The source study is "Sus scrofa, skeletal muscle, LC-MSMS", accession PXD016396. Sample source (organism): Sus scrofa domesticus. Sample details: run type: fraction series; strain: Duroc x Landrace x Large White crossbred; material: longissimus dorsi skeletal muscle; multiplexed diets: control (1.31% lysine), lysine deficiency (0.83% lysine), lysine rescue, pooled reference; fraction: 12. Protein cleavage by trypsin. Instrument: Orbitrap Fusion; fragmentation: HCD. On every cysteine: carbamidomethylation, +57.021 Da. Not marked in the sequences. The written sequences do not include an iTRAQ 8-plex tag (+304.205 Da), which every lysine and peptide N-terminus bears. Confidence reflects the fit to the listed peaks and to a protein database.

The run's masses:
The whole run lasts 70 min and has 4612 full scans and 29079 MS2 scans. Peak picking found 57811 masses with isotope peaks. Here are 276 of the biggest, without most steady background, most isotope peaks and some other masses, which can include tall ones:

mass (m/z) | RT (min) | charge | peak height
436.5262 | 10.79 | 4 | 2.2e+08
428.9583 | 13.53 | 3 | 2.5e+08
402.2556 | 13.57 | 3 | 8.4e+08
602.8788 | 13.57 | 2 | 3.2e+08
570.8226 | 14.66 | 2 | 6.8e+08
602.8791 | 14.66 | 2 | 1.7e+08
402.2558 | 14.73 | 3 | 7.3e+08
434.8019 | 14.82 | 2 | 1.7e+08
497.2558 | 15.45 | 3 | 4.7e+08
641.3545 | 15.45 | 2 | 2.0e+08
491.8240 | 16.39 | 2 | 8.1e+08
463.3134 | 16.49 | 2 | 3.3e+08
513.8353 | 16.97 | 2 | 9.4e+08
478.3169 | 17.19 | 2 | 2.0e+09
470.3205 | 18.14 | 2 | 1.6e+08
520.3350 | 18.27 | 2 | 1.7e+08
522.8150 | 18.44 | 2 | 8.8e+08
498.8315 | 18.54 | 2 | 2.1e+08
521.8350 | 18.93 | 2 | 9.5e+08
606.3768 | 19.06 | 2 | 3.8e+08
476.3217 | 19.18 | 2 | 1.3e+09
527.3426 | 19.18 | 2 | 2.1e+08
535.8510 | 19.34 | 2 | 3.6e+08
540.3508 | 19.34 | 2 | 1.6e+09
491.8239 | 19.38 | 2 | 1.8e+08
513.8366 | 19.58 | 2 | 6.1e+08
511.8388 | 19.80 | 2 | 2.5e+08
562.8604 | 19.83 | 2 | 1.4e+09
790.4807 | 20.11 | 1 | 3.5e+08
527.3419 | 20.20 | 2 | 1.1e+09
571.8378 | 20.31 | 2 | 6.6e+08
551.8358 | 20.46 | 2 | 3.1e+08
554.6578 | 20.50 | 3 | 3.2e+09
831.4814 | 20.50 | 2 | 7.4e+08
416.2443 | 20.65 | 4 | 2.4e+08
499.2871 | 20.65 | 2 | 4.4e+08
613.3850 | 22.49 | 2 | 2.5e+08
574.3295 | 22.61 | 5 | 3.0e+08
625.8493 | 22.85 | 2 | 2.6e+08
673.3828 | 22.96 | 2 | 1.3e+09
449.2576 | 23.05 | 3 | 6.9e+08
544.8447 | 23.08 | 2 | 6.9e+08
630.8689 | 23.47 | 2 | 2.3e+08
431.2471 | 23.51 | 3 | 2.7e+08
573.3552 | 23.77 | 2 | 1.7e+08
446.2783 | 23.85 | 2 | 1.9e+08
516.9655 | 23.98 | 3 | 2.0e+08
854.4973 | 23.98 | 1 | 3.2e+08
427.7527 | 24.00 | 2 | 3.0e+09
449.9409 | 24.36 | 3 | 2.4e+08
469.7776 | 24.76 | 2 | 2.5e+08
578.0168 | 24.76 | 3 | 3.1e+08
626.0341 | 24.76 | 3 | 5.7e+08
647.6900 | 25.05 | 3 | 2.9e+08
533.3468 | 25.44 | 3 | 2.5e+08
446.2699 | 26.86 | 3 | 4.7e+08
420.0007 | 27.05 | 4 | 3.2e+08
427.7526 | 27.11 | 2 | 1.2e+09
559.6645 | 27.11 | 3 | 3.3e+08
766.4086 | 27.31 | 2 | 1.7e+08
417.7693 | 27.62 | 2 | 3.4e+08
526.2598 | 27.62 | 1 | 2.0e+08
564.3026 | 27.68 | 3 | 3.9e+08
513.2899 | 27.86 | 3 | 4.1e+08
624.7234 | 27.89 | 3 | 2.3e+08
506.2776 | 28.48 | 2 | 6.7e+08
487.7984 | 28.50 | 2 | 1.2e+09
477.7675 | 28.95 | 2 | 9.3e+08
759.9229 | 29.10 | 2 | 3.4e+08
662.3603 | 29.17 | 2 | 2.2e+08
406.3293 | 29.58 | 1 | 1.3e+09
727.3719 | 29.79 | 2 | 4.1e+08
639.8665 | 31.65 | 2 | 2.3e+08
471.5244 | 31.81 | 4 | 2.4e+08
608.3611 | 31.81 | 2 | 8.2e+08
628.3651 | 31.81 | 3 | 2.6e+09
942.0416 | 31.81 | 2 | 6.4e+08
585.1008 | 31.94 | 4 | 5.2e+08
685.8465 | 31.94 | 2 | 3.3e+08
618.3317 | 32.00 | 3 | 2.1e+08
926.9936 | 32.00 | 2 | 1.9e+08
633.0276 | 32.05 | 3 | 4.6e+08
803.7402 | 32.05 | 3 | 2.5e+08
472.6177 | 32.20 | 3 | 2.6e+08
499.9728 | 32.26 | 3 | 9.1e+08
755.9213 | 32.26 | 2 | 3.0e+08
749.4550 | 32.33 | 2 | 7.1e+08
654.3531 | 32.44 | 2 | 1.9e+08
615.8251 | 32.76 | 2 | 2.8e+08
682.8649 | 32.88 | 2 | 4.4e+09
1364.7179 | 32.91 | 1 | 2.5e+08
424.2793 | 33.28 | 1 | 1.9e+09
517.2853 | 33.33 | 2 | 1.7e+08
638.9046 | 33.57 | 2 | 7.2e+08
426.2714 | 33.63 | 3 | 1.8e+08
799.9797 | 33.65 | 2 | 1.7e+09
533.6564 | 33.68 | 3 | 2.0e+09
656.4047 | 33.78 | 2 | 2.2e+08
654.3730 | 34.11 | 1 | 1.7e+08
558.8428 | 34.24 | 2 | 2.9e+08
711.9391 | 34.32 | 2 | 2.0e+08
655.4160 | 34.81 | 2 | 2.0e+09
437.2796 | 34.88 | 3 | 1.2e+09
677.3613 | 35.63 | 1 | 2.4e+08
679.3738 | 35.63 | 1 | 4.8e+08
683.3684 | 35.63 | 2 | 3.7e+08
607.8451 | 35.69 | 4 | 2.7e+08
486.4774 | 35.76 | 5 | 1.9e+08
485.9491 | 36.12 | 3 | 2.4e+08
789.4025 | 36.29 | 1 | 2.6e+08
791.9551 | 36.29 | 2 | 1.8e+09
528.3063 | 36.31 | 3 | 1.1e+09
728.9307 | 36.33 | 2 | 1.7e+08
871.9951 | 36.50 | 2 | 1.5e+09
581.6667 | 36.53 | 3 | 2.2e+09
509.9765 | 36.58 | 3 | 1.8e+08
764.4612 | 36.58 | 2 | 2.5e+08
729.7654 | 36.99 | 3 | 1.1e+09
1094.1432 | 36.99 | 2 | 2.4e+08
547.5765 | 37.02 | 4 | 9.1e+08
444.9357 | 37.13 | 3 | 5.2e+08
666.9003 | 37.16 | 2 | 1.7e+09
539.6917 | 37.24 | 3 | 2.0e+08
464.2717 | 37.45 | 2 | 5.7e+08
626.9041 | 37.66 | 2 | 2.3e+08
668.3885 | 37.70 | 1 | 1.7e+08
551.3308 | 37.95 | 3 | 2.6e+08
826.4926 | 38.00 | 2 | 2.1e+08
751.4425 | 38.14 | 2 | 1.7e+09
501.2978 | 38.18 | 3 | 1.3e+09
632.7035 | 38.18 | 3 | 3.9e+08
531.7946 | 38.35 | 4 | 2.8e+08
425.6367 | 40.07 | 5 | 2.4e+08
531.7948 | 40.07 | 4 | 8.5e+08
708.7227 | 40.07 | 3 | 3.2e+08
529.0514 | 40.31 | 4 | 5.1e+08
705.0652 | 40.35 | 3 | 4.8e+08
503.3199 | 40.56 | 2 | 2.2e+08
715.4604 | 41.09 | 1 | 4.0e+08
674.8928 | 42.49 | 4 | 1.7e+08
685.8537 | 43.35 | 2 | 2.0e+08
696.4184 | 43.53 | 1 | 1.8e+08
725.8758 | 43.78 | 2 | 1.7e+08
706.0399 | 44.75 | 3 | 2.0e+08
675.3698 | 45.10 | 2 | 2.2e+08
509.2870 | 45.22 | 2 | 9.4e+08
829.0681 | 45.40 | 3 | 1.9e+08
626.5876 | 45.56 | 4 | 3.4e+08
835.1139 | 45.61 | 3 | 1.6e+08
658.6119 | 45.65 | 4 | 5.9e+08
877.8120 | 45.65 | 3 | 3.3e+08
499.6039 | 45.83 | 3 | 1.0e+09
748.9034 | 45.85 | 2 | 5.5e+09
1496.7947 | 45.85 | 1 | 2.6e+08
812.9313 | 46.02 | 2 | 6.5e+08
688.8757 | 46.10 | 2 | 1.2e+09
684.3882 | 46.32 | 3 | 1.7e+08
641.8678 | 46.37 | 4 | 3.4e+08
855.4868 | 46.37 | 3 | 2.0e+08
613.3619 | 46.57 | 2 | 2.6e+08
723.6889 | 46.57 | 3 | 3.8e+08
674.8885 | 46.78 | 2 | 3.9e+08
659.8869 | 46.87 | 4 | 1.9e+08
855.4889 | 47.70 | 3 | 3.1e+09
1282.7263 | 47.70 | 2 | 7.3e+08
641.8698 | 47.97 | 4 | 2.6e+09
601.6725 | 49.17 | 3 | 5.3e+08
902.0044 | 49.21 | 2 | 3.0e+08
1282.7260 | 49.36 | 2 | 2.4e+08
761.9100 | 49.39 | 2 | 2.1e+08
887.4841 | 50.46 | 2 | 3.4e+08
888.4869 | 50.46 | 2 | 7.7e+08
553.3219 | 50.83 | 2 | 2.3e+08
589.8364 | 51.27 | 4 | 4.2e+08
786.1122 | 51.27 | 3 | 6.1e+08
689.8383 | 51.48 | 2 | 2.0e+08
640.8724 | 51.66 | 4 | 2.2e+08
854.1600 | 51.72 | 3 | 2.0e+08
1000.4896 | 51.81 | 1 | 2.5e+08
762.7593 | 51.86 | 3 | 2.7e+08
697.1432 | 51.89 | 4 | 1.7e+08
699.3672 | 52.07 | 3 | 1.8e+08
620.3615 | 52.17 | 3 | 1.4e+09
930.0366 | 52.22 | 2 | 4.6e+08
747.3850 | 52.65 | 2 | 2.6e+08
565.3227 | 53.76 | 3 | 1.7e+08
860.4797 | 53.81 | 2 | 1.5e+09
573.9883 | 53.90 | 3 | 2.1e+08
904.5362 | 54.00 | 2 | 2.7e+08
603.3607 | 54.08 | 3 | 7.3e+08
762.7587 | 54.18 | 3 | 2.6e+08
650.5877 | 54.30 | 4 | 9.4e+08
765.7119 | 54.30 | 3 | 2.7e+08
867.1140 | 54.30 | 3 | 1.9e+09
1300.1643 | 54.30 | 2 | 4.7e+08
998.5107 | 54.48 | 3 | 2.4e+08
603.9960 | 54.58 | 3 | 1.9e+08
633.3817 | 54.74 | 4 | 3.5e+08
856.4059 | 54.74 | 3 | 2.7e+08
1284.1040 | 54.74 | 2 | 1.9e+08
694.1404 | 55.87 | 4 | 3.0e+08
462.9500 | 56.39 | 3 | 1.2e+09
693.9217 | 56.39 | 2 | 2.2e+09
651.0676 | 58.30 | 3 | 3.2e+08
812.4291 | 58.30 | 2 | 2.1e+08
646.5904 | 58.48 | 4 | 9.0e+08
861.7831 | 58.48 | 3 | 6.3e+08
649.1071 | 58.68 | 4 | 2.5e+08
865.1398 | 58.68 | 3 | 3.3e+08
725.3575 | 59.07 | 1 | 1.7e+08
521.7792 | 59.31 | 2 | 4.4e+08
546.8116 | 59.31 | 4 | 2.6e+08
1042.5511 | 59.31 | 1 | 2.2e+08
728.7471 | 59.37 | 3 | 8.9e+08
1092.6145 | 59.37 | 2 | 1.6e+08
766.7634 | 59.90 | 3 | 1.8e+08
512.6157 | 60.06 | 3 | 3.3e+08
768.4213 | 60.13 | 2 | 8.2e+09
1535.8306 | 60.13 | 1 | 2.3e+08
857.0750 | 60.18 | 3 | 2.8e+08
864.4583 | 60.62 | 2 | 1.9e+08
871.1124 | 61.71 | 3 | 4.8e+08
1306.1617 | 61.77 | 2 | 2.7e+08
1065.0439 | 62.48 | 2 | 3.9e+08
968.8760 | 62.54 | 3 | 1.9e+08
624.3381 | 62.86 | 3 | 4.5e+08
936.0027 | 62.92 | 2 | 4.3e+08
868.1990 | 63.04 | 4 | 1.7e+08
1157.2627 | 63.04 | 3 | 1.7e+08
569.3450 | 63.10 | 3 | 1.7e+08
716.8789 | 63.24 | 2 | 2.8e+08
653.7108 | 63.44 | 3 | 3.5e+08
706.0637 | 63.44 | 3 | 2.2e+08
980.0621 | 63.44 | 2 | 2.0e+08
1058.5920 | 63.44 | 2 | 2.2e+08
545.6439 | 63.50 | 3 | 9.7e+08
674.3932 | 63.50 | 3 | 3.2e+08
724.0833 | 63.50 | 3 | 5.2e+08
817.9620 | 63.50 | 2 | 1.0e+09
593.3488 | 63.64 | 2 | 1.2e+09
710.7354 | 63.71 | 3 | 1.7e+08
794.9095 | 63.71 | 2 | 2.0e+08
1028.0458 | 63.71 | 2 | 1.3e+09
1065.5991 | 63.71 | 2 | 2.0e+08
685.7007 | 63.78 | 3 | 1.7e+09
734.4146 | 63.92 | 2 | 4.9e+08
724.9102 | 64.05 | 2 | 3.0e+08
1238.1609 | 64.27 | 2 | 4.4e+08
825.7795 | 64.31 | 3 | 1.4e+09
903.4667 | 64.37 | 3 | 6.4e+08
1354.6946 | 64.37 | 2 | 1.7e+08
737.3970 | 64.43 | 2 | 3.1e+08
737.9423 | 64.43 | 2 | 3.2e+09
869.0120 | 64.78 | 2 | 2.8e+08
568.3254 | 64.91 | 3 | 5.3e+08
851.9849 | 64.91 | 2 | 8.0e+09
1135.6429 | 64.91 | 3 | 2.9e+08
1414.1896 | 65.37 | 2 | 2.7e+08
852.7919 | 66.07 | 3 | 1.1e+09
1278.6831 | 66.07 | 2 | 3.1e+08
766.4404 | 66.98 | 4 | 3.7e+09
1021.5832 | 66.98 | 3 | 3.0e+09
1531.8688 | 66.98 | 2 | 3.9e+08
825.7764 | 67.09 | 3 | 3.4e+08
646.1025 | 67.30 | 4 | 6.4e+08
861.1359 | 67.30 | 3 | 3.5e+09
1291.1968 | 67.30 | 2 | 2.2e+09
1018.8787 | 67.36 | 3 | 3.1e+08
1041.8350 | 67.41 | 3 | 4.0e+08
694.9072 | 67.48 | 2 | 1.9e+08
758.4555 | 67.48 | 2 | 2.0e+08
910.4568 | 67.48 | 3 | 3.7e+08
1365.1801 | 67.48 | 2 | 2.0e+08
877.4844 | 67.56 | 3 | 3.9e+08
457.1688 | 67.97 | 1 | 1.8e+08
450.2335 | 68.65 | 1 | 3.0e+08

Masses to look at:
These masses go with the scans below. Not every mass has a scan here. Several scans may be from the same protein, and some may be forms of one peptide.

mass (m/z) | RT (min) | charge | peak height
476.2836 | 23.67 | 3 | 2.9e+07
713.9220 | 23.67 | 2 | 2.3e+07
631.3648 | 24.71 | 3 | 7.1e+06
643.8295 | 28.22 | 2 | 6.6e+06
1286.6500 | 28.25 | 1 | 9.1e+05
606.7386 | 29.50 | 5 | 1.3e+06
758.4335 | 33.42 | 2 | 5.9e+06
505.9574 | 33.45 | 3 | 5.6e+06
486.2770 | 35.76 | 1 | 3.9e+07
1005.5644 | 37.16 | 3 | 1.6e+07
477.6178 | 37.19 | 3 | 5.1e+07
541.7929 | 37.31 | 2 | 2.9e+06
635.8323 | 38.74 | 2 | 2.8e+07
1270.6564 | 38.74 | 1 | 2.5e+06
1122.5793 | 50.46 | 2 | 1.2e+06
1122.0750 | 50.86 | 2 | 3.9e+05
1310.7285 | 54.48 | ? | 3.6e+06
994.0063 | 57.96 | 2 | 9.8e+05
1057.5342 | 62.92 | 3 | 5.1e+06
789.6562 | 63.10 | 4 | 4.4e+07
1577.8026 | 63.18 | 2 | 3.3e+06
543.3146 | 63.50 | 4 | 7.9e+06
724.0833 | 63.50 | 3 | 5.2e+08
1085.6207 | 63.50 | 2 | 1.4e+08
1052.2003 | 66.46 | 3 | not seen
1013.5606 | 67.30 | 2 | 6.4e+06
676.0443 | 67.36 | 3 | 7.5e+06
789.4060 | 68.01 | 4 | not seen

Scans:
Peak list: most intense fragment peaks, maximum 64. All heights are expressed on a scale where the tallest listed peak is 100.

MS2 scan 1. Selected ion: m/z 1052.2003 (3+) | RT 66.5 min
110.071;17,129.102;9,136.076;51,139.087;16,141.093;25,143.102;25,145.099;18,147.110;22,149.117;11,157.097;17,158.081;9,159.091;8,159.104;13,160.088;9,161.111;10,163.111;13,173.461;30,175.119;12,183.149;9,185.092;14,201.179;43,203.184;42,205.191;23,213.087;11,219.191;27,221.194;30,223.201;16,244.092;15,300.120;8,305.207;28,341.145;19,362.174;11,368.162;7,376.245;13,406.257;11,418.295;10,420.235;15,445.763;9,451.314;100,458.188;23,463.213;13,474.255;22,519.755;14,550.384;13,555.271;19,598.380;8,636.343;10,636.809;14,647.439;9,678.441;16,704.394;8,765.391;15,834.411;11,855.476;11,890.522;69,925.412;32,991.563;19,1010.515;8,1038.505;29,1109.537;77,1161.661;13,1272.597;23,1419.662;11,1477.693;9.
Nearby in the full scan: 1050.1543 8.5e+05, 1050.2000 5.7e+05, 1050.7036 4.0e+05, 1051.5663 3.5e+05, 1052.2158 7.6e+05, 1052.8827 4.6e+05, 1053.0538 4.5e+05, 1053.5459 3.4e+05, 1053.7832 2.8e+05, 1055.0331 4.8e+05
Putative peptide: TTEECLAYFGVSETTGLTPDQVK
Estimated probability: 0.99
Protein: Calcium-transporting ATPase (ATP2A1, A0A8D1AY45)
Matched peaks: 136.076 Y immonium; 341.145 internal PDQ; 406.257 b1; 445.763 y5(2+); 451.314 y1; 550.384 y2; 636.343 b3; 678.441 y3; 765.391 b4; 890.522 y5; 925.412 b5; 991.563 y6; 1038.505 b6; 1109.537 b7; 1161.661 y8; 1272.597 b8; 1419.662 b9

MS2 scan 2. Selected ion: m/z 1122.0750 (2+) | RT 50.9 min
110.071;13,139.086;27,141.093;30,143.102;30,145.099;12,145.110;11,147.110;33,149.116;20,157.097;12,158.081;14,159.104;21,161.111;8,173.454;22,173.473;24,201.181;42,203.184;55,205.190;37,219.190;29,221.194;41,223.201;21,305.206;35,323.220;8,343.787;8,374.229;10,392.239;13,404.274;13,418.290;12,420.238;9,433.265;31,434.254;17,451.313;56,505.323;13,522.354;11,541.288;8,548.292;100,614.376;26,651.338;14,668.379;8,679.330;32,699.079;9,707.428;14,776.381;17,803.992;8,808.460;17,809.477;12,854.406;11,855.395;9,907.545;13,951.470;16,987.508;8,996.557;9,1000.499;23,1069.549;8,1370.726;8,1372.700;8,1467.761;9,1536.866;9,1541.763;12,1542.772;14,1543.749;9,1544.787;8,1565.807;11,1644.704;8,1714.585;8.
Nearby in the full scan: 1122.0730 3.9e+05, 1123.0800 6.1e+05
Putative peptide: QDMPPPGGYGPIDYK
Estimated probability: 0.99
Protein: NADH dehydrogenase [ubiquinone] 1 alpha subcomplex subunit 13 (A0A4X1U4M8)
Matched peaks: 433.265 b1; 451.313 y1; 548.292 b2; 614.376 y2; 651.338 a3; 679.330 b3; 776.381 b4; 996.557 y6; 1467.761 y11

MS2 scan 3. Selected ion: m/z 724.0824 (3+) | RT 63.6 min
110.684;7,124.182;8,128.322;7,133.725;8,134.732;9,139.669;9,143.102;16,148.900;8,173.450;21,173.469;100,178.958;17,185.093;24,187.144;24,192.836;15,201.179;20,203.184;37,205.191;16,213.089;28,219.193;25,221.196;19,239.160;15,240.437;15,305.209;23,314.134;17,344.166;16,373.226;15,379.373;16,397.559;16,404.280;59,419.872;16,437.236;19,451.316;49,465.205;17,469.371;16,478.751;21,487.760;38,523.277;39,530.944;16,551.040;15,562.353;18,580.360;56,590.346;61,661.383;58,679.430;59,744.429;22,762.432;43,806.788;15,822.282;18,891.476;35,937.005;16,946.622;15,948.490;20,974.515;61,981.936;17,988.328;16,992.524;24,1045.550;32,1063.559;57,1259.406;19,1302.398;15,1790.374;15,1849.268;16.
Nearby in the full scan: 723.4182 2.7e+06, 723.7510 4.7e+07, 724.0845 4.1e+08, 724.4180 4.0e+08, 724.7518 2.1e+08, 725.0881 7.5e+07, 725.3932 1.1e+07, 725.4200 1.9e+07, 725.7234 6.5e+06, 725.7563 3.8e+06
Putative peptide: VGEATETALTTLVEK
Estimated probability: 0.99
Protein: Calcium-transporting ATPase (ATP2A1, A0A8D1AY45)
Matched peaks: 404.280 b1; 451.316 y1; 562.353 a3; 580.360 y2; 590.346 b3; 661.383 b4; 679.430 y3; 744.429 b5-H2O; 762.432 b5; 891.476 b6; 974.515 b7-H2O; 992.524 b7; 1045.550 b8-H2O; 1063.559 b8

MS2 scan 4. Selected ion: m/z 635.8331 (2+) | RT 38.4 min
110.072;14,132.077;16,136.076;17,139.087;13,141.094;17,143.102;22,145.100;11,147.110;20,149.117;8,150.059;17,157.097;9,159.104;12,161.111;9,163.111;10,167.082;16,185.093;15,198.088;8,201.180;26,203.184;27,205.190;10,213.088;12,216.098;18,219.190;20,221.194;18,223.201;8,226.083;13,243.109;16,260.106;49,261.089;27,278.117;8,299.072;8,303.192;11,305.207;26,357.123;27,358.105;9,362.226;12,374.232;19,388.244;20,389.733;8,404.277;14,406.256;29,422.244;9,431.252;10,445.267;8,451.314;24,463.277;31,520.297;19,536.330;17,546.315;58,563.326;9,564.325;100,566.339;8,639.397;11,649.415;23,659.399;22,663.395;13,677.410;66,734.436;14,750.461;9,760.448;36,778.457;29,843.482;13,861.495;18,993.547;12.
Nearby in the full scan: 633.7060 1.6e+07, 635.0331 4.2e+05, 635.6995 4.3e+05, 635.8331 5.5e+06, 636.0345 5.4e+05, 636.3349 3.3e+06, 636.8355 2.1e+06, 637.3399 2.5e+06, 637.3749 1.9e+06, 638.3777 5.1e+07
Putative peptide: TGTLTTNQM
Estimated probability: 0.99
Protein: Calcium-transporting ATPase (ATP2A1, A0A8D1AY45) (or a close relative)
Matched peaks: 150.059 y1; 260.106 y2-H2O; 261.089 y2-NH3; 278.117 y2; 406.256 b1; 445.267 b2-H2O; 463.277 b2; 536.330 a3; 546.315 b3-H2O; 564.325 b3; 649.415 a4; 659.399 b4-H2O; 677.410 b4; 750.461 a5; 760.448 b5-H2O; 778.457 b5; 861.495 b6-H2O; 993.547 b7

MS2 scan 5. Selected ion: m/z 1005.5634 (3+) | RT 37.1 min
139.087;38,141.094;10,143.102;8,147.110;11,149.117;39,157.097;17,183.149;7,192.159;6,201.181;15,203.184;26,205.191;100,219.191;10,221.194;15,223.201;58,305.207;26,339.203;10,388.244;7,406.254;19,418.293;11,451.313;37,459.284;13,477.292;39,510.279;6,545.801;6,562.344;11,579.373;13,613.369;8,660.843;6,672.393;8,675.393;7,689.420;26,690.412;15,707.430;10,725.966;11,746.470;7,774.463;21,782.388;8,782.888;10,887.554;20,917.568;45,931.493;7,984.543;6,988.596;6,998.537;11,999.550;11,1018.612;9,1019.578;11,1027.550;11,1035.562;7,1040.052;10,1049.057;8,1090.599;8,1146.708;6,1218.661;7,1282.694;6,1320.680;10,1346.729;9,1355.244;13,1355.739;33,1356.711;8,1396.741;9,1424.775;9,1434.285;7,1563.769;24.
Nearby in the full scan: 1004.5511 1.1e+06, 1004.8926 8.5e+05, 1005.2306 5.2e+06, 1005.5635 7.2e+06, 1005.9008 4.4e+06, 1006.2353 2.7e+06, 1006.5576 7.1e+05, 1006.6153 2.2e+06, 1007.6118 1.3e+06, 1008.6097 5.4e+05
Putative peptide: IRDQMAATEQDKTPLQQK via the M+1 peak
Estimated probability: 0.99
Protein: Calcium-transporting ATPase (ATP2A1, A0A8D1AY45)
Matched peaks: 339.203 internal PLQ; 418.293 b1; 451.313 y1; 459.284 y5(2+); 510.279 b6(2+); 545.801 b7(2+); 562.344 y2-NH3; 579.373 y2; 660.843 b9(2+); 672.393 b3-NH3; 689.420 b3; 690.412 y3-NH3; 707.430 y3; 725.966 y7(2+); 774.463 y8-H2O(2+); 782.388 b11(2+); 782.888 b11(2+) iso1; 917.568 y5; 931.493 b5-NH3; 998.537 b12(2+); 999.550 precursor-NH3(3+); 1018.612 y6; 1040.052 b13-H2O(2+); 1049.057 b13(2+); 1090.599 b7; 1320.680 b9; 1563.769 b11

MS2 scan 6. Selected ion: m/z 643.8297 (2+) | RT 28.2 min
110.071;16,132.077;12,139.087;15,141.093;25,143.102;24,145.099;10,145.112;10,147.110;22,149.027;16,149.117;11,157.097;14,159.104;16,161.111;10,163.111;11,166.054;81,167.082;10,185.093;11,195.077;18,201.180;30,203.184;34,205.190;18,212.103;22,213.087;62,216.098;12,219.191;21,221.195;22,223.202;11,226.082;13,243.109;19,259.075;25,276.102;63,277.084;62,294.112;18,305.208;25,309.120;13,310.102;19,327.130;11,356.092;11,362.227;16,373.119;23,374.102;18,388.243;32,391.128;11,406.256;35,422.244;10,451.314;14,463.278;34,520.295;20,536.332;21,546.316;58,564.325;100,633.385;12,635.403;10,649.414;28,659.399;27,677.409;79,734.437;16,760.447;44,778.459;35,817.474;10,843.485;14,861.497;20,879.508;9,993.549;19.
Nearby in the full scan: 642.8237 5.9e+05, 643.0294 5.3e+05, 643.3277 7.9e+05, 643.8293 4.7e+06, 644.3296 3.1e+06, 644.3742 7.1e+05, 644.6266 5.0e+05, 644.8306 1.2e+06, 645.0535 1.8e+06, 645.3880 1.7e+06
Compared with scan 4, the neutral mass is about 15.99 Da heavier. Recurring here: that scan's b1, b2, b3, b4, b5 and b7. Shifted by that mass: that scan's y1 to 166.054, y2 to 294.112.
Putative peptide: TGTLTTNQM[+15.9949]
Estimated probability: 0.99
Protein: Calcium-transporting ATPase (ATP2A1, A0A8D1AY45) (or a close relative)
Matched peaks: 166.054 y1; 216.098 internal TN; 243.109 internal NQ; 276.102 y2-H2O; 277.084 y2-NH3; 294.112 y2; 391.128 y3-NH3; 406.256 b1; 463.278 b2; 536.332 a3; 546.316 b3-H2O; 564.325 b3; 649.414 a4; 659.399 b4-H2O; 677.409 b4; 760.447 b5-H2O; 778.459 b5; 861.497 b6-H2O; 879.508 b6; 993.549 b7

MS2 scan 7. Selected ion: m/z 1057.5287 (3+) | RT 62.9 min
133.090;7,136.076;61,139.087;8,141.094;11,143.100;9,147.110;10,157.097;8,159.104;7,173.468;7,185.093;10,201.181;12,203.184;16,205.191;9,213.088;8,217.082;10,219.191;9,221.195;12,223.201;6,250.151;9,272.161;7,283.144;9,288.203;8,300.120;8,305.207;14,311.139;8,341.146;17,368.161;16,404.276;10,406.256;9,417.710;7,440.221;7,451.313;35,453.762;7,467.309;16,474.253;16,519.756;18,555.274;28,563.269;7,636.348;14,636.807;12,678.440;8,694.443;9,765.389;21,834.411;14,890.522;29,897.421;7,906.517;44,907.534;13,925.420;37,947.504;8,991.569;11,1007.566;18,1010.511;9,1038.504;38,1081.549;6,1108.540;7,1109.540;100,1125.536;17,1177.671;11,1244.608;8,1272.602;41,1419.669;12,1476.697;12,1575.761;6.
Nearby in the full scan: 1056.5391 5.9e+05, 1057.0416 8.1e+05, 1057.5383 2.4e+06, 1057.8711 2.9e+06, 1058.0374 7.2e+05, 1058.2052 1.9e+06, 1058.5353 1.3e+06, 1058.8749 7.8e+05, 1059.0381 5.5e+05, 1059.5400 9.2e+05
Compared with scan 1, the neutral mass is about 15.99 Da heavier. Recurring here: that scan's b4, b5, b6, b7, b8, b9, y1 and y3. Moved by the same mass, divided by the ion's charge: scan 1's y5 to 906.517, y5(2+) to 453.762, y6 to 1007.566, y8 to 1177.671.
Putative peptide: TTEECLAYFGVSETTGLTP[+15.9949]DQVK
Estimated probability: 0.70
Protein: Calcium-transporting ATPase (ATP2A1, A0A8D1AY45), if the peptide is right
Matched peaks: 136.076 Y immonium; 157.097 internal GV; 217.082 internal SE; 272.161 internal TGL; 283.144 internal YF-CO; 311.139 internal YF; 368.161 internal YFG; 406.256 b1; 451.313 y1; 453.762 y5(2+); 636.348 b3; 678.440 y3; 765.389 b4; 897.421 a5; 906.517 y5; 925.420 b5; 1007.566 y6; 1010.511 a6; 1038.504 b6; 1081.549 a7; 1109.540 b7; 1177.671 y8; 1244.608 a8; 1272.602 b8; 1419.669 b9; 1476.697 b10; 1575.761 b11

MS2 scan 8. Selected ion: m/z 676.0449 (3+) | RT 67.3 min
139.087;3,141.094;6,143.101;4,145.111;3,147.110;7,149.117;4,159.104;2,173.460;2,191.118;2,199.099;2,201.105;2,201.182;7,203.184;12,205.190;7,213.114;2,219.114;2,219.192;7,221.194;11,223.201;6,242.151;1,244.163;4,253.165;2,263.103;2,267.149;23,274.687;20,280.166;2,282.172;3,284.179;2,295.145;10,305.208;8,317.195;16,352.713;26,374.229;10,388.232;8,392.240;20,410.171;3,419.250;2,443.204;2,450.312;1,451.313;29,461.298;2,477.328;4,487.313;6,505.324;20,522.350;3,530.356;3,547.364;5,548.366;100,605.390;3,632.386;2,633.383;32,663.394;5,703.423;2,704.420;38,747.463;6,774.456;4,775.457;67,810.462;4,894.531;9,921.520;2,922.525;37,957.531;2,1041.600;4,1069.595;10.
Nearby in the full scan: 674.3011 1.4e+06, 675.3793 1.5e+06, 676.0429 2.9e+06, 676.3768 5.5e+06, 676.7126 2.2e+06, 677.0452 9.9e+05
Putative peptide: SIQAAFFFFDPK
Estimated probability: 0.99
Protein: Orosomucoid 1 (ORM1, A0A8D1M5U1)
Matched peaks: 263.103 internal FD; 267.149 internal FF-CO; 274.687 y2(2+); 295.145 internal FF; 392.240 b1; 410.171 internal FFD; 451.313 y1; 477.328 a2; 487.313 b2-H2O; 505.324 b2; 530.356 y2-H2O; 548.366 y2; 605.390 a3; 633.383 b3; 663.394 y3; 704.420 b4; 747.463 a5; 775.457 b5; 810.462 y4; 894.531 a6; 922.525 b6; 957.531 y5; 1041.600 a7; 1069.595 b7

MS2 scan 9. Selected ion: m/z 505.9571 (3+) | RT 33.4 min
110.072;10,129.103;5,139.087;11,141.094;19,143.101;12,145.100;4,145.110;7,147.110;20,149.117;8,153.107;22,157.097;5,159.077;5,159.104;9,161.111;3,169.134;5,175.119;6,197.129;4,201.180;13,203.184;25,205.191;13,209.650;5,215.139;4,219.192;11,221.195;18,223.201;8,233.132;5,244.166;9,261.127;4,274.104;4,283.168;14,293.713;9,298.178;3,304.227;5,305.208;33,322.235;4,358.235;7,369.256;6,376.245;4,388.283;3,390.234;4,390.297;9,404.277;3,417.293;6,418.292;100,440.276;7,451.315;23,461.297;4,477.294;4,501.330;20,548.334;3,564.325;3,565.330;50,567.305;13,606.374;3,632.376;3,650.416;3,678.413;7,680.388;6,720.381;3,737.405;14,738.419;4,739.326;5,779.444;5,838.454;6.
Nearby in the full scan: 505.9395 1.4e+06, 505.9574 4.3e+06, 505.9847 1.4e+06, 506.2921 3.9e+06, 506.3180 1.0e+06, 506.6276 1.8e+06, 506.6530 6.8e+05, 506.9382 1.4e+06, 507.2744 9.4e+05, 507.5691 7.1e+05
Putative peptide: IM[+15.9949]ITGDNK
Estimated probability: 0.99
Protein: Calcium-transporting ATPase (ATP2A1, A0A8D1AY45)
Matched peaks: 274.104 internal TGD; 390.297 a1; 418.292 b1; 451.315 y1; 501.330 b2-CH4SO; 548.334 y2-NH3; 565.330 b2; 650.416 a3; 678.413 b3; 680.388 y3; 720.381 y4-NH3; 737.405 y4; 838.454 y5

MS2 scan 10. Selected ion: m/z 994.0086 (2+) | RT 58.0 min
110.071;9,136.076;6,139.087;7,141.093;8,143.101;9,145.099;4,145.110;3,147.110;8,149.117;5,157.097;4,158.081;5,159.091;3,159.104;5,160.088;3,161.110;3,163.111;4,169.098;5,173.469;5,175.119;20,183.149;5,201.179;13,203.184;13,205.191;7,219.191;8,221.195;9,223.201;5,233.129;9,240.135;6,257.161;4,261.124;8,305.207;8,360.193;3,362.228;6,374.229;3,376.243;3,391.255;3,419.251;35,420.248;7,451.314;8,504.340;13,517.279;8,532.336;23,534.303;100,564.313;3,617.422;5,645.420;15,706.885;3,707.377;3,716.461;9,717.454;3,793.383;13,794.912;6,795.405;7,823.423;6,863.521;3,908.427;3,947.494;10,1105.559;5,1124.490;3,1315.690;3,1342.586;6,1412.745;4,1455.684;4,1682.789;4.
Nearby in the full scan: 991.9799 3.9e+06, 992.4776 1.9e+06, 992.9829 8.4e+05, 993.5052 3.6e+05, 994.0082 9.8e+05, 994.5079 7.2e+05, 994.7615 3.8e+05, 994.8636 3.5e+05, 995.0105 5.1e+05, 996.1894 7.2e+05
Putative peptide: NLIAFSEDGSDPYVR
Estimated probability: 0.99
Protein: Extended synaptotagmin-2 (A0A8D0Q8J8)
Matched peaks: 136.076 Y immonium; 175.119 y1; 233.129 internal PY-CO; 257.161 y2-NH3; 261.124 internal PY; 360.193 internal PYV; 391.255 a1; 419.251 b1; 504.340 a2; 517.279 y4-NH3; 532.336 b2; 534.303 y4; 617.422 a3; 645.420 b3; 716.461 b4; 793.383 y7; 863.521 b5; 908.427 y8; 1124.490 y10; 1342.586 y12; 1455.684 y13

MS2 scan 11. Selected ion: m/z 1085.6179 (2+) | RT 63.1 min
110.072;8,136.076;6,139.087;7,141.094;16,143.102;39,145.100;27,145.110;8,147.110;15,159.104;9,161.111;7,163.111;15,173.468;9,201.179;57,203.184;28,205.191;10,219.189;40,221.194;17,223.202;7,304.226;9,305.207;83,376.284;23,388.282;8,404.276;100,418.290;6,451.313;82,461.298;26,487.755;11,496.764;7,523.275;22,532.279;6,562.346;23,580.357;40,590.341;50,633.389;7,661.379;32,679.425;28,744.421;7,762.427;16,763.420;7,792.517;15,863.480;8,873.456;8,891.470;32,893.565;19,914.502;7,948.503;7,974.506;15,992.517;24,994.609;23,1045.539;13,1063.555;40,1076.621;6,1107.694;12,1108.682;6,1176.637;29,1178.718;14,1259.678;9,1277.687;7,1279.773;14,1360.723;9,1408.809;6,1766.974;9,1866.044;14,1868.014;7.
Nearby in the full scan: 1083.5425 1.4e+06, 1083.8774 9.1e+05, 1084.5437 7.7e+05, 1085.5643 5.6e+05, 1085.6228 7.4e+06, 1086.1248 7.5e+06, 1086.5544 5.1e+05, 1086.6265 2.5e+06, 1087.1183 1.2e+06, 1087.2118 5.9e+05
The same neutral mass as scan 3, in a different charge state. Recurring here: that scan's b4, b5, b6, b7, b8, y1, y2 and y3.
Putative peptide: VGEATETALTTLVEK
Estimated probability: 0.99
Protein: Calcium-transporting ATPase (ATP2A1, A0A8D1AY45)
Matched peaks: 376.284 a1; 404.276 b1; 451.313 y1; 461.298 b2; 562.346 a3; 580.357 y2; 590.341 b3; 633.389 a4; 661.379 b4; 679.425 y3; 744.421 b5-H2O; 762.427 b5; 792.517 y4; 863.480 a6; 873.456 b6-H2O; 891.470 b6; 893.565 y5; 974.506 b7-H2O; 992.517 b7; 994.609 y6; 1045.539 b8-H2O; 1063.555 b8; 1076.621 precursor-H2O(2+); 1107.694 y7; 1176.637 b9; 1178.718 y8; 1259.678 b10-H2O; 1277.687 b10; 1279.773 y9; 1360.723 b11-H2O; 1408.809 y10; 1766.974 y14

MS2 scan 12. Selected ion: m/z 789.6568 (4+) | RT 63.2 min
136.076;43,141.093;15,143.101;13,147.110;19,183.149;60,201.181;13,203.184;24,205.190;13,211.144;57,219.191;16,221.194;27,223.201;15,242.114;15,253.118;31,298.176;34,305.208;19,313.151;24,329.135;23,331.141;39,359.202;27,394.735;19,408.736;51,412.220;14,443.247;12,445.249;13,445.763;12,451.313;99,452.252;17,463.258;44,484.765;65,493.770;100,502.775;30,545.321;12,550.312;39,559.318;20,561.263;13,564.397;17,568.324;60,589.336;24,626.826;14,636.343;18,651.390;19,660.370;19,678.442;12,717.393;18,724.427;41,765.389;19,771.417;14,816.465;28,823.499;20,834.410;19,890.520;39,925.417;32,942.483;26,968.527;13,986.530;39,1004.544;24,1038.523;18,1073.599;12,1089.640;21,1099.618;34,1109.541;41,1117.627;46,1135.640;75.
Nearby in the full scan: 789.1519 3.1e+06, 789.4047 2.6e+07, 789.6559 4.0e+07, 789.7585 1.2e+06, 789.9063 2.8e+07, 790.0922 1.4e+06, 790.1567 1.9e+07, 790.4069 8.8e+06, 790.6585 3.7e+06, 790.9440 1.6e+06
Putative peptide: TTEECLAYFGVSETTGLTPDQVK via the M+1 peak
Estimated probability: 0.90
Protein: Calcium-transporting ATPase (ATP2A1, A0A8D1AY45)
Matched peaks: 136.076 Y immonium; 445.763 y5(2+); 451.313 y1; 636.343 b3; 678.442 y3; 765.389 b4; 890.520 y5; 925.417 b5; 1109.541 b7

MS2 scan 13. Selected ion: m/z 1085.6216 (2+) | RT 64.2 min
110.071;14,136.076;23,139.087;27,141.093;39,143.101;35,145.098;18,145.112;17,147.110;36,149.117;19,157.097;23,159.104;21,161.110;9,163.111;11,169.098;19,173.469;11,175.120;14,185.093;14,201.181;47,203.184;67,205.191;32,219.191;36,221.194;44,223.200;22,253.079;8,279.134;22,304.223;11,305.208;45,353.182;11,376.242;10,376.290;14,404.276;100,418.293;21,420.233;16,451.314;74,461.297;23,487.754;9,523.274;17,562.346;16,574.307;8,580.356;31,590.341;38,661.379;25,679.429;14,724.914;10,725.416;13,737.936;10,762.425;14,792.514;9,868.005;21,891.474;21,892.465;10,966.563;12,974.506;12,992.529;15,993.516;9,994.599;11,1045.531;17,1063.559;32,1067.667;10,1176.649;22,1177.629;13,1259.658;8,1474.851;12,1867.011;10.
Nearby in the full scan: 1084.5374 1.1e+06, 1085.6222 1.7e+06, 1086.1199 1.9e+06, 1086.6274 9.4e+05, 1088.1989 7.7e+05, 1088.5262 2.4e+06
Same neutral mass as scan 3, at another charge. Shared peaks include scan 3's b4, b5, b6, b7, b8, y1, y2 and y3.
Putative peptide: VGEATETALTTLVEK
Estimated probability: 0.99
Protein: Calcium-transporting ATPase (ATP2A1, A0A8D1AY45)
Matched peaks: 376.290 a1; 404.276 b1; 451.314 y1; 461.297 b2; 562.346 a3; 580.356 y2; 590.341 b3; 661.379 b4; 679.429 y3; 762.425 b5; 792.514 y4; 891.474 b6; 974.506 b7-H2O; 992.529 b7; 994.599 y6; 1045.531 b8-H2O; 1063.559 b8; 1176.649 b9; 1259.658 b10-H2O

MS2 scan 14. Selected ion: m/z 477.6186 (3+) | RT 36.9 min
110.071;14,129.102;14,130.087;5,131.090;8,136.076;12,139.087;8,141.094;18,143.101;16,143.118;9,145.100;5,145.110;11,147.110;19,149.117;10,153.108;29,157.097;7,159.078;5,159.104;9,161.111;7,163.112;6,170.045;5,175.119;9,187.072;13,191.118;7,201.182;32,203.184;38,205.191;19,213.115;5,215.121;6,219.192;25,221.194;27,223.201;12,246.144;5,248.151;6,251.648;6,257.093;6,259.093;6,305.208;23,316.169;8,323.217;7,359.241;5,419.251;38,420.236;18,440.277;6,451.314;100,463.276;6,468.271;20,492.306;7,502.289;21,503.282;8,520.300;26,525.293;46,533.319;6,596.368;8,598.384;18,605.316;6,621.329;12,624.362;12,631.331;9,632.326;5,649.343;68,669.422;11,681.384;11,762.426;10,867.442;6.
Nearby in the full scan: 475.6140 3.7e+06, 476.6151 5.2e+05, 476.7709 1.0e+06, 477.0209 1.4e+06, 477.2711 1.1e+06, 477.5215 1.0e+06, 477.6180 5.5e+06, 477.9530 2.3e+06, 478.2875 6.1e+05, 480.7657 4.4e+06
Putative peptide: unassigned

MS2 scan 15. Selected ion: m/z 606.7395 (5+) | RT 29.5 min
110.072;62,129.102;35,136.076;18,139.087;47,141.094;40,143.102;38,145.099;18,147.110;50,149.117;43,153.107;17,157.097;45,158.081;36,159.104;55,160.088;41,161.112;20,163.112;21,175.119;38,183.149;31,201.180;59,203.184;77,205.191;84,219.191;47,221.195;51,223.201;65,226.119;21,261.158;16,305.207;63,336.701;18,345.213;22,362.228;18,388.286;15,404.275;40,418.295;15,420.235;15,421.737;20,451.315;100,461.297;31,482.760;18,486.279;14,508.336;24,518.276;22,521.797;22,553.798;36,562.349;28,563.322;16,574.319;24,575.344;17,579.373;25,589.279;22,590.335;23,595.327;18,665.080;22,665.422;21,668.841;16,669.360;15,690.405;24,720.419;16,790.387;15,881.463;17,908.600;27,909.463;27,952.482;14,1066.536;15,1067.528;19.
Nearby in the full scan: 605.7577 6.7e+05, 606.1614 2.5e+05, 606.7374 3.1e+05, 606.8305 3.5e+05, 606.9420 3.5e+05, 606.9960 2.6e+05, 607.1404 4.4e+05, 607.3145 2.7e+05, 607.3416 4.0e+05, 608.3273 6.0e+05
Putative peptide: IRDQM[+15.9949]AATEQDKTPLQQK
Estimated probability: 0.99
Protein: Calcium-transporting ATPase (ATP2A1, A0A8D1AY45)
Matched peaks: 336.701 b3-NH3(2+); 345.213 b3(2+); 418.295 b1; 451.315 y1; 482.760 b5(2+); 518.276 b6(2+); 553.798 b7(2+); 562.349 y2-NH3; 579.373 y2; 668.841 b9(2+); 690.405 y3-NH3; 790.387 b11(2+)

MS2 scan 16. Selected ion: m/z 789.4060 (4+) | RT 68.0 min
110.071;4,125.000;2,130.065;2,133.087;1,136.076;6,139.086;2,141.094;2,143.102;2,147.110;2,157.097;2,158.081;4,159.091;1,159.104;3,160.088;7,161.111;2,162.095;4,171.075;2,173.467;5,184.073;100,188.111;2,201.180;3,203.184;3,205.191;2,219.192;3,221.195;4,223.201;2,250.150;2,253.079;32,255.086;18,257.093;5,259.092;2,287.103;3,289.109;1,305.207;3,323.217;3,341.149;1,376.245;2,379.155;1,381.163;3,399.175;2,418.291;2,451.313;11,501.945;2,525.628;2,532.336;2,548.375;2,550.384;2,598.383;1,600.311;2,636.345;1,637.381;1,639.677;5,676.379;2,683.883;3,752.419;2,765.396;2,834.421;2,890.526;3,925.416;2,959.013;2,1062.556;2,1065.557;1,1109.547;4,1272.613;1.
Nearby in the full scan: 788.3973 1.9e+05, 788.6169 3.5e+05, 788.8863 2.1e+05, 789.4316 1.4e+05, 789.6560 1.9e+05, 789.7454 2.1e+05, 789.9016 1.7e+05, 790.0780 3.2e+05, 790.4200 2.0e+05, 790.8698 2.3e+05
Same neutral mass as scan 1, in a different charge state, but 2 min later. The peaks in common include scan 1's b3, b4, b5, b7, b8, y1, y2 and y5.
Putative peptide: TTEECLAYFGVSETTGLTPDQVK
Estimated probability: 0.90
Protein: Calcium-transporting ATPase (ATP2A1, A0A8D1AY45)
Matched peaks: 136.076 Y immonium; 451.313 y1; 550.384 y2; 636.345 b3; 765.396 b4; 890.526 y5; 925.416 b5; 1109.547 b7; 1272.613 b8

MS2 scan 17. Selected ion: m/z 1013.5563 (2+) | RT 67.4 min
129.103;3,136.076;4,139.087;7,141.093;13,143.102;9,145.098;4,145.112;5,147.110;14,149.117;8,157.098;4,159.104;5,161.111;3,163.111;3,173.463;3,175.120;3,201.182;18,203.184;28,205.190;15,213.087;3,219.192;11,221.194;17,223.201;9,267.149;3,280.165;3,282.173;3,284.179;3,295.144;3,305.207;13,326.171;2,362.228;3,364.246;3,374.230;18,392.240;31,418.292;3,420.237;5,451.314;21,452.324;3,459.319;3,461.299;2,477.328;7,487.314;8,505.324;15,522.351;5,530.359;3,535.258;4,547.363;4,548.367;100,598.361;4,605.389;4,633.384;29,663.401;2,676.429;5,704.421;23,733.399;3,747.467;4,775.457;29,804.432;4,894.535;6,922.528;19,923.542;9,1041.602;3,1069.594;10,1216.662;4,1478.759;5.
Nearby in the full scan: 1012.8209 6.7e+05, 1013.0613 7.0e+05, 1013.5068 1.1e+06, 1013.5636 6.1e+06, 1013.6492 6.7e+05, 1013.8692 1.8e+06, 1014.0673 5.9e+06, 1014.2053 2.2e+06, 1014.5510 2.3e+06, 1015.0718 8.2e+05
Same neutral mass as scan 8, in a different charge state and at about the same time. Shared peaks include that scan's b3, b4, b5, b6, b7, y1, y2 and y3.
Putative peptide: SIQAAFFFFDPK
Estimated probability: 0.99
Protein: Orosomucoid 1 (ORM1, A0A8D1M5U1)
Matched peaks: 213.087 internal DP; 267.149 internal FF-CO; 295.144 internal FF; 364.246 a1; 392.240 b1; 451.314 y1; 477.328 a2; 487.314 b2-H2O; 505.324 b2; 530.359 y2-H2O; 548.367 y2; 605.389 a3; 633.384 b3; 663.401 y3; 676.429 a4; 704.421 b4; 747.467 a5; 775.457 b5; 894.535 a6; 922.528 b6; 1041.602 a7; 1069.594 b7; 1216.662 b8; 1478.759 b10

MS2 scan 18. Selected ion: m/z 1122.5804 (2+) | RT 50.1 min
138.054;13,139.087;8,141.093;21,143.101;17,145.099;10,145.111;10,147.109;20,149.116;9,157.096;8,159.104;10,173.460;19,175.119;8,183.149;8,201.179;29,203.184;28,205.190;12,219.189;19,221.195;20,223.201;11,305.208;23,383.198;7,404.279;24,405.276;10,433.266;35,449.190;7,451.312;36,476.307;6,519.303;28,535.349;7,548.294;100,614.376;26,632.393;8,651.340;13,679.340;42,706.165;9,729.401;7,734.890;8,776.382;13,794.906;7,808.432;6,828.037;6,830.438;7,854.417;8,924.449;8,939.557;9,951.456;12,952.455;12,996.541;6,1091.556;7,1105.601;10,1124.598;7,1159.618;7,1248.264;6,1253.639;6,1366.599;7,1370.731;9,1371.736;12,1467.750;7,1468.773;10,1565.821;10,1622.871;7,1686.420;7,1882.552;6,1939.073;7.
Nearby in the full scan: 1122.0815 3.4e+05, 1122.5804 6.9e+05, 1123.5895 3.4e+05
Putative peptide: QDMPPPGGYGPIDYK via the M+1 peak
Estimated probability: 0.99
Protein: NADH dehydrogenase [ubiquinone] 1 alpha subcomplex subunit 13 (A0A4X1U4M8)
Matched peaks: 305.208 intact tag; 405.276 a1; 433.266 b1; 451.312 y1; 548.294 b2; 614.376 y2; 651.340 a3; 679.340 b3; 729.401 y3; 776.382 b4; 996.541 y6; 1159.618 y7; 1370.731 y10; 1371.736 y10 iso1; 1467.750 y11

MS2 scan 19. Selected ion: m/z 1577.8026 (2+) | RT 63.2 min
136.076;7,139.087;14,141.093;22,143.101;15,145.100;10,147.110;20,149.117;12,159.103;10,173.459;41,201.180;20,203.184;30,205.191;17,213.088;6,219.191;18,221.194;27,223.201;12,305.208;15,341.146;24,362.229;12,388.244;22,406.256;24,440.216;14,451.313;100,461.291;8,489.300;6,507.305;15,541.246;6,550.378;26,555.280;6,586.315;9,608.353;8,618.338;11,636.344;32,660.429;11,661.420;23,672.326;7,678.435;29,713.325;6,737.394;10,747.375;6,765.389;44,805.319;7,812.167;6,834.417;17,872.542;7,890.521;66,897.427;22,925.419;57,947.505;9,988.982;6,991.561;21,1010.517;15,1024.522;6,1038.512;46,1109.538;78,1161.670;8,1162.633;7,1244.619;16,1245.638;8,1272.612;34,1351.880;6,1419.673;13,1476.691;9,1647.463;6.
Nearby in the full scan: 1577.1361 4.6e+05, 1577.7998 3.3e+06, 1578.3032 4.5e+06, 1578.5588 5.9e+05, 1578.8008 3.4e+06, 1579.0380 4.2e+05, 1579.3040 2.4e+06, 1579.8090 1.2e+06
The same neutral mass as scan 16, at another charge, but 5 min earlier. Recurring here: that scan's b3, b4, b5, b7, b8, y1, y2 and y5.
Putative peptide: TTEECLAYFGVSETTGLTPDQVK
Estimated probability: 0.99
Protein: Calcium-transporting ATPase (ATP2A1, A0A8D1AY45)
Matched peaks: 136.076 Y immonium; 213.088 internal PD; 305.208 intact tag; 341.146 internal PDQ; 406.256 b1; 451.313 y1; 489.300 b2-H2O; 507.305 b2; 550.378 y2; 608.353 a3; 618.338 b3-H2O; 636.344 b3; 660.429 y3-H2O; 661.420 y3-NH3; 678.435 y3; 737.394 a4; 747.375 b4-H2O; 765.389 b4; 890.521 y5; 897.427 a5; 925.419 b5; 991.561 y6; 1038.512 b6; 1109.538 b7; 1161.670 y8; 1272.612 b8; 1419.673 b9; 1476.691 b10

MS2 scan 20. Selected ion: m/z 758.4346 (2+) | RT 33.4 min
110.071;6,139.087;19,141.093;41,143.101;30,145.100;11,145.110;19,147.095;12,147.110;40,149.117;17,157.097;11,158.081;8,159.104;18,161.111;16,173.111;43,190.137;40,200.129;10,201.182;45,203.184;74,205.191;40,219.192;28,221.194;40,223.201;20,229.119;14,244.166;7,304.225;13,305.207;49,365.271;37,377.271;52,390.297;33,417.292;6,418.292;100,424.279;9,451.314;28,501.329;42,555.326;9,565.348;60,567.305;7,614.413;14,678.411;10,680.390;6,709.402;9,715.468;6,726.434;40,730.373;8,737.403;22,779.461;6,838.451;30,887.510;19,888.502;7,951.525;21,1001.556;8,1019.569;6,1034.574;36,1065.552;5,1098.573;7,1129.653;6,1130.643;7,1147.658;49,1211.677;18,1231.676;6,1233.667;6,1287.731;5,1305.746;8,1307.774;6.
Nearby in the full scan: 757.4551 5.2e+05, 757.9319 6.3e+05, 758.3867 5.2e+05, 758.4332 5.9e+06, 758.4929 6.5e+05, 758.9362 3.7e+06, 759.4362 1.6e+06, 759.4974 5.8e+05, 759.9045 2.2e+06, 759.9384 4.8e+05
Same neutral mass as scan 9, in a different charge state and at about the same time. The peaks in common include scan 9's b1, b3, y1, y3, y4 and y5.
Putative peptide: IM[+15.9949]ITGDNK
Estimated probability: 0.99
Protein: Calcium-transporting ATPase (ATP2A1, A0A8D1AY45)
Matched peaks: 390.297 a1; 418.292 b1; 451.314 y1; 501.329 b2-CH4SO; 565.348 y2; 614.413 b3-CH4SO; 678.411 b3; 680.390 y3; 726.434 precursor-CH4SO(2+); 737.403 y4; 779.461 b4; 838.451 y5; 887.510 b6-CH4SO; 951.525 b6; 1001.556 b7-CH4SO; 1034.574 y7-CH4SO; 1065.552 b7; 1098.573 y7

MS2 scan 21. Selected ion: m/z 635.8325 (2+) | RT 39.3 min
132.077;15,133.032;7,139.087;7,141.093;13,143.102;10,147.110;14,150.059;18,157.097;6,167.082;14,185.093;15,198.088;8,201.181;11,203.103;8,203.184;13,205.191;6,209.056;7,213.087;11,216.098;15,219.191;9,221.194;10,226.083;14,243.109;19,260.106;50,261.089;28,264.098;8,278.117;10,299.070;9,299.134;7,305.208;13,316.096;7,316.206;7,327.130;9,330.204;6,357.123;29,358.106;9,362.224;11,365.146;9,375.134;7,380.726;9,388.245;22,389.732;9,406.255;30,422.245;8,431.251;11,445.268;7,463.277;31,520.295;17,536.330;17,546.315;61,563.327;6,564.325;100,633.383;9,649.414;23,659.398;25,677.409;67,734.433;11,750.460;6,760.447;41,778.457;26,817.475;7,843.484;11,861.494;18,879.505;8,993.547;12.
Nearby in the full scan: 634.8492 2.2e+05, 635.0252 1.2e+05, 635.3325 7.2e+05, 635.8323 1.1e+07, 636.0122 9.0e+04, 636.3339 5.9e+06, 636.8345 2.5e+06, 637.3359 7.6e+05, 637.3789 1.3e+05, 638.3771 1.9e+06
The same precursor as scan 4. Shared peaks include that scan's b1, b2, b3, b4, b5, b7, y1 and y2.
Putative peptide: TGTLTTNQM
Estimated probability: 0.99
Protein: Calcium-transporting ATPase (ATP2A1, A0A8D1AY45) (or a close relative)
Matched peaks: 150.059 y1; 185.093 internal TT-H2O; 198.088 internal TN-H2O; 203.103 internal TT; 216.098 internal TN; 243.109 internal NQ; 260.106 y2-H2O; 261.089 y2-NH3; 278.117 y2; 375.134 y3-NH3; 406.255 b1; 445.268 b2-H2O; 463.277 b2; 536.330 a3; 546.315 b3-H2O; 564.325 b3; 649.414 a4; 659.398 b4-H2O; 677.409 b4; 750.460 a5; 760.447 b5-H2O; 778.457 b5; 861.494 b6-H2O; 879.505 b6; 993.547 b7

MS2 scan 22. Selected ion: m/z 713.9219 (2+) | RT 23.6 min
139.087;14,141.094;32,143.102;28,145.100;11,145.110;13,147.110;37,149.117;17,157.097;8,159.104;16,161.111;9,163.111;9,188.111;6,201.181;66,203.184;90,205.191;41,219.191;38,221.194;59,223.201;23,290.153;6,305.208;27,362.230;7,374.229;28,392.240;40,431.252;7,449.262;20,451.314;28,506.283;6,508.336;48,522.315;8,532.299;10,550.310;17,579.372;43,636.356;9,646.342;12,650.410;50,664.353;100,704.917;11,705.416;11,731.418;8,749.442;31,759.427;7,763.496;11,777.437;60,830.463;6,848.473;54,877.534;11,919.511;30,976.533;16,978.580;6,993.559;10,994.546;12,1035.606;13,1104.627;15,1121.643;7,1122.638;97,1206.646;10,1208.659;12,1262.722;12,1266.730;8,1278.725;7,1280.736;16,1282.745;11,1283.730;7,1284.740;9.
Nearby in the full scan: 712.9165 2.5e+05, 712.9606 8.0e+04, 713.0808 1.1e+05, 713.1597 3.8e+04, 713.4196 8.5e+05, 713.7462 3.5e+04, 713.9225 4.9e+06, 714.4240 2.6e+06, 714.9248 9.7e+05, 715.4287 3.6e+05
Putative peptide: SGTNIAAGK
Estimated probability: 0.99
Protein: Calcium-transporting ATPase (ATP2A1, A0A8D1AY45)
Matched peaks: 392.240 b1; 431.252 b2-H2O; 449.262 b2; 451.314 y1; 508.336 y2; 522.315 a3; 532.299 b3-H2O; 550.310 b3; 579.372 y3; 636.356 a4; 646.342 b4-H2O; 650.410 y4; 664.353 b4; 704.917 precursor-H2O(2+); 705.416 precursor-NH3(2+); 749.442 a5; 759.427 b5-H2O; 763.496 y5; 777.437 b5; 830.463 b6-H2O; 848.473 b6; 877.534 y6; 919.511 b7; 976.533 b8; 978.580 y7; 1035.606 y8

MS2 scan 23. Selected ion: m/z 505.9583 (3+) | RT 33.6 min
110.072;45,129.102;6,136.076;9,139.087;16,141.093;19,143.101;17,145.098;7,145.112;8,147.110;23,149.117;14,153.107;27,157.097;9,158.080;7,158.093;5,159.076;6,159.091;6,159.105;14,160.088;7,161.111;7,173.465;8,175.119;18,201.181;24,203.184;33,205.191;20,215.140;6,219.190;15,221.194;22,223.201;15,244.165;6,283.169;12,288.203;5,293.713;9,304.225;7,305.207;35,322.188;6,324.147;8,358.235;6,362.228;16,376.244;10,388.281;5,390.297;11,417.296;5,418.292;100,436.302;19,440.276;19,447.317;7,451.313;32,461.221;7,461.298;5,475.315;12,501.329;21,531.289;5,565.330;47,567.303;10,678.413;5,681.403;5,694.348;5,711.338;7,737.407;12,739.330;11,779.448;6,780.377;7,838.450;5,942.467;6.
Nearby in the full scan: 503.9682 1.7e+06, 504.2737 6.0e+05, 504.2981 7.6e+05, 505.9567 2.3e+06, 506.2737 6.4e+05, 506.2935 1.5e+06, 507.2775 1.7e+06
The same neutral mass as scan 20, at another charge and at about the same time. Recurring here: scan 20's b1, b3, b4, y1, y4 and y5.
Putative peptide: IM[+15.9949]ITGDNK
Estimated probability: 0.99
Protein: Calcium-transporting ATPase (ATP2A1, A0A8D1AY45)
Matched peaks: 390.297 a1; 418.292 b1; 451.313 y1; 501.329 b2-CH4SO; 565.330 b2; 678.413 b3; 737.407 y4; 779.448 b4; 838.450 y5

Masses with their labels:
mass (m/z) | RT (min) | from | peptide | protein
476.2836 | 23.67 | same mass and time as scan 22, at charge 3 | SGTNIAAGK | ATP2A1
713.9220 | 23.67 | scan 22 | SGTNIAAGK | ATP2A1
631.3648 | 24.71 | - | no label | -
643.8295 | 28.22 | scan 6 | TGTLTTNQM[+15.9949] | ATP2A1 (or a close relative)
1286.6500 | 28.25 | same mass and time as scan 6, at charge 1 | TGTLTTNQM[+15.9949] | ATP2A1 (or a close relative)
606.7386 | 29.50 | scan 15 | IRDQM[+15.9949]AATEQDKTPLQQK | ATP2A1
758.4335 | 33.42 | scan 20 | IM[+15.9949]ITGDNK | ATP2A1
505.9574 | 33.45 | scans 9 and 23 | IM[+15.9949]ITGDNK | ATP2A1
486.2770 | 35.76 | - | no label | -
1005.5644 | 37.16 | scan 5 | IRDQMAATEQDKTPLQQK via the M+1 peak | ATP2A1
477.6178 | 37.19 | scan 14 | no label | -
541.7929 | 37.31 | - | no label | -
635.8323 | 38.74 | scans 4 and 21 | TGTLTTNQM | ATP2A1 (or a close relative)
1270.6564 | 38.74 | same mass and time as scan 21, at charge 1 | TGTLTTNQM | ATP2A1 (or a close relative)
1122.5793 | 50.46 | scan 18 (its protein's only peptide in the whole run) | QDMPPPGGYGPIDYK via the M+1 peak | NADH dehydrogenase [ubiquinone] 1 alpha subcomplex subunit 13 (A0A4X1U4M8) (rests on one peptide)
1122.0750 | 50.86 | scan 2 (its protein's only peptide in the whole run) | QDMPPPGGYGPIDYK | NADH dehydrogenase [ubiquinone] 1 alpha subcomplex subunit 13 (A0A4X1U4M8) (rests on one peptide)
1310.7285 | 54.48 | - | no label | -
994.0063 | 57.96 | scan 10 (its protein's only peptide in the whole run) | NLIAFSEDGSDPYVR | Extended synaptotagmin-2 (A0A8D0Q8J8) (rests on one peptide)
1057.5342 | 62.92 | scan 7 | TTEECLAYFGVSETTGLTP[+15.9949]DQVK (uncertain) | ATP2A1, if the peptide is right
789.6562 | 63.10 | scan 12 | TTEECLAYFGVSETTGLTPDQVK via the M+1 peak | ATP2A1
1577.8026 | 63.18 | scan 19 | TTEECLAYFGVSETTGLTPDQVK | ATP2A1
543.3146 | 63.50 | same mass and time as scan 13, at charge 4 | VGEATETALTTLVEK | ATP2A1
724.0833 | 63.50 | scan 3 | VGEATETALTTLVEK | ATP2A1
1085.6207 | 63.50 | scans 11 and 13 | VGEATETALTTLVEK | ATP2A1
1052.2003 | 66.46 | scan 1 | TTEECLAYFGVSETTGLTPDQVK | ATP2A1
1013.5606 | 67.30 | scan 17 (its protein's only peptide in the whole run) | SIQAAFFFFDPK | ORM1 (rests on one peptide)
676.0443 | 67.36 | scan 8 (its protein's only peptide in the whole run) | SIQAAFFFFDPK | ORM1 (rests on one peptide)
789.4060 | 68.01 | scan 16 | TTEECLAYFGVSETTGLTPDQVK | ATP2A1

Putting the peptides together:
- Scans 1, 3, 4, 5, 6, 9, 11, 12, 13, 15, 16, 19, 20, 21, 22 and 23: 6 peptides of Calcium-transporting ATPase (ATP2A1, A0A8D1AY45). These scans cover residues 8-30, 210-218, 235-252, 353-361, 437-451 and 621-628 of its 1078 residues. 1 of the peptides could also come from a close relative. Scan 7 may belong here too.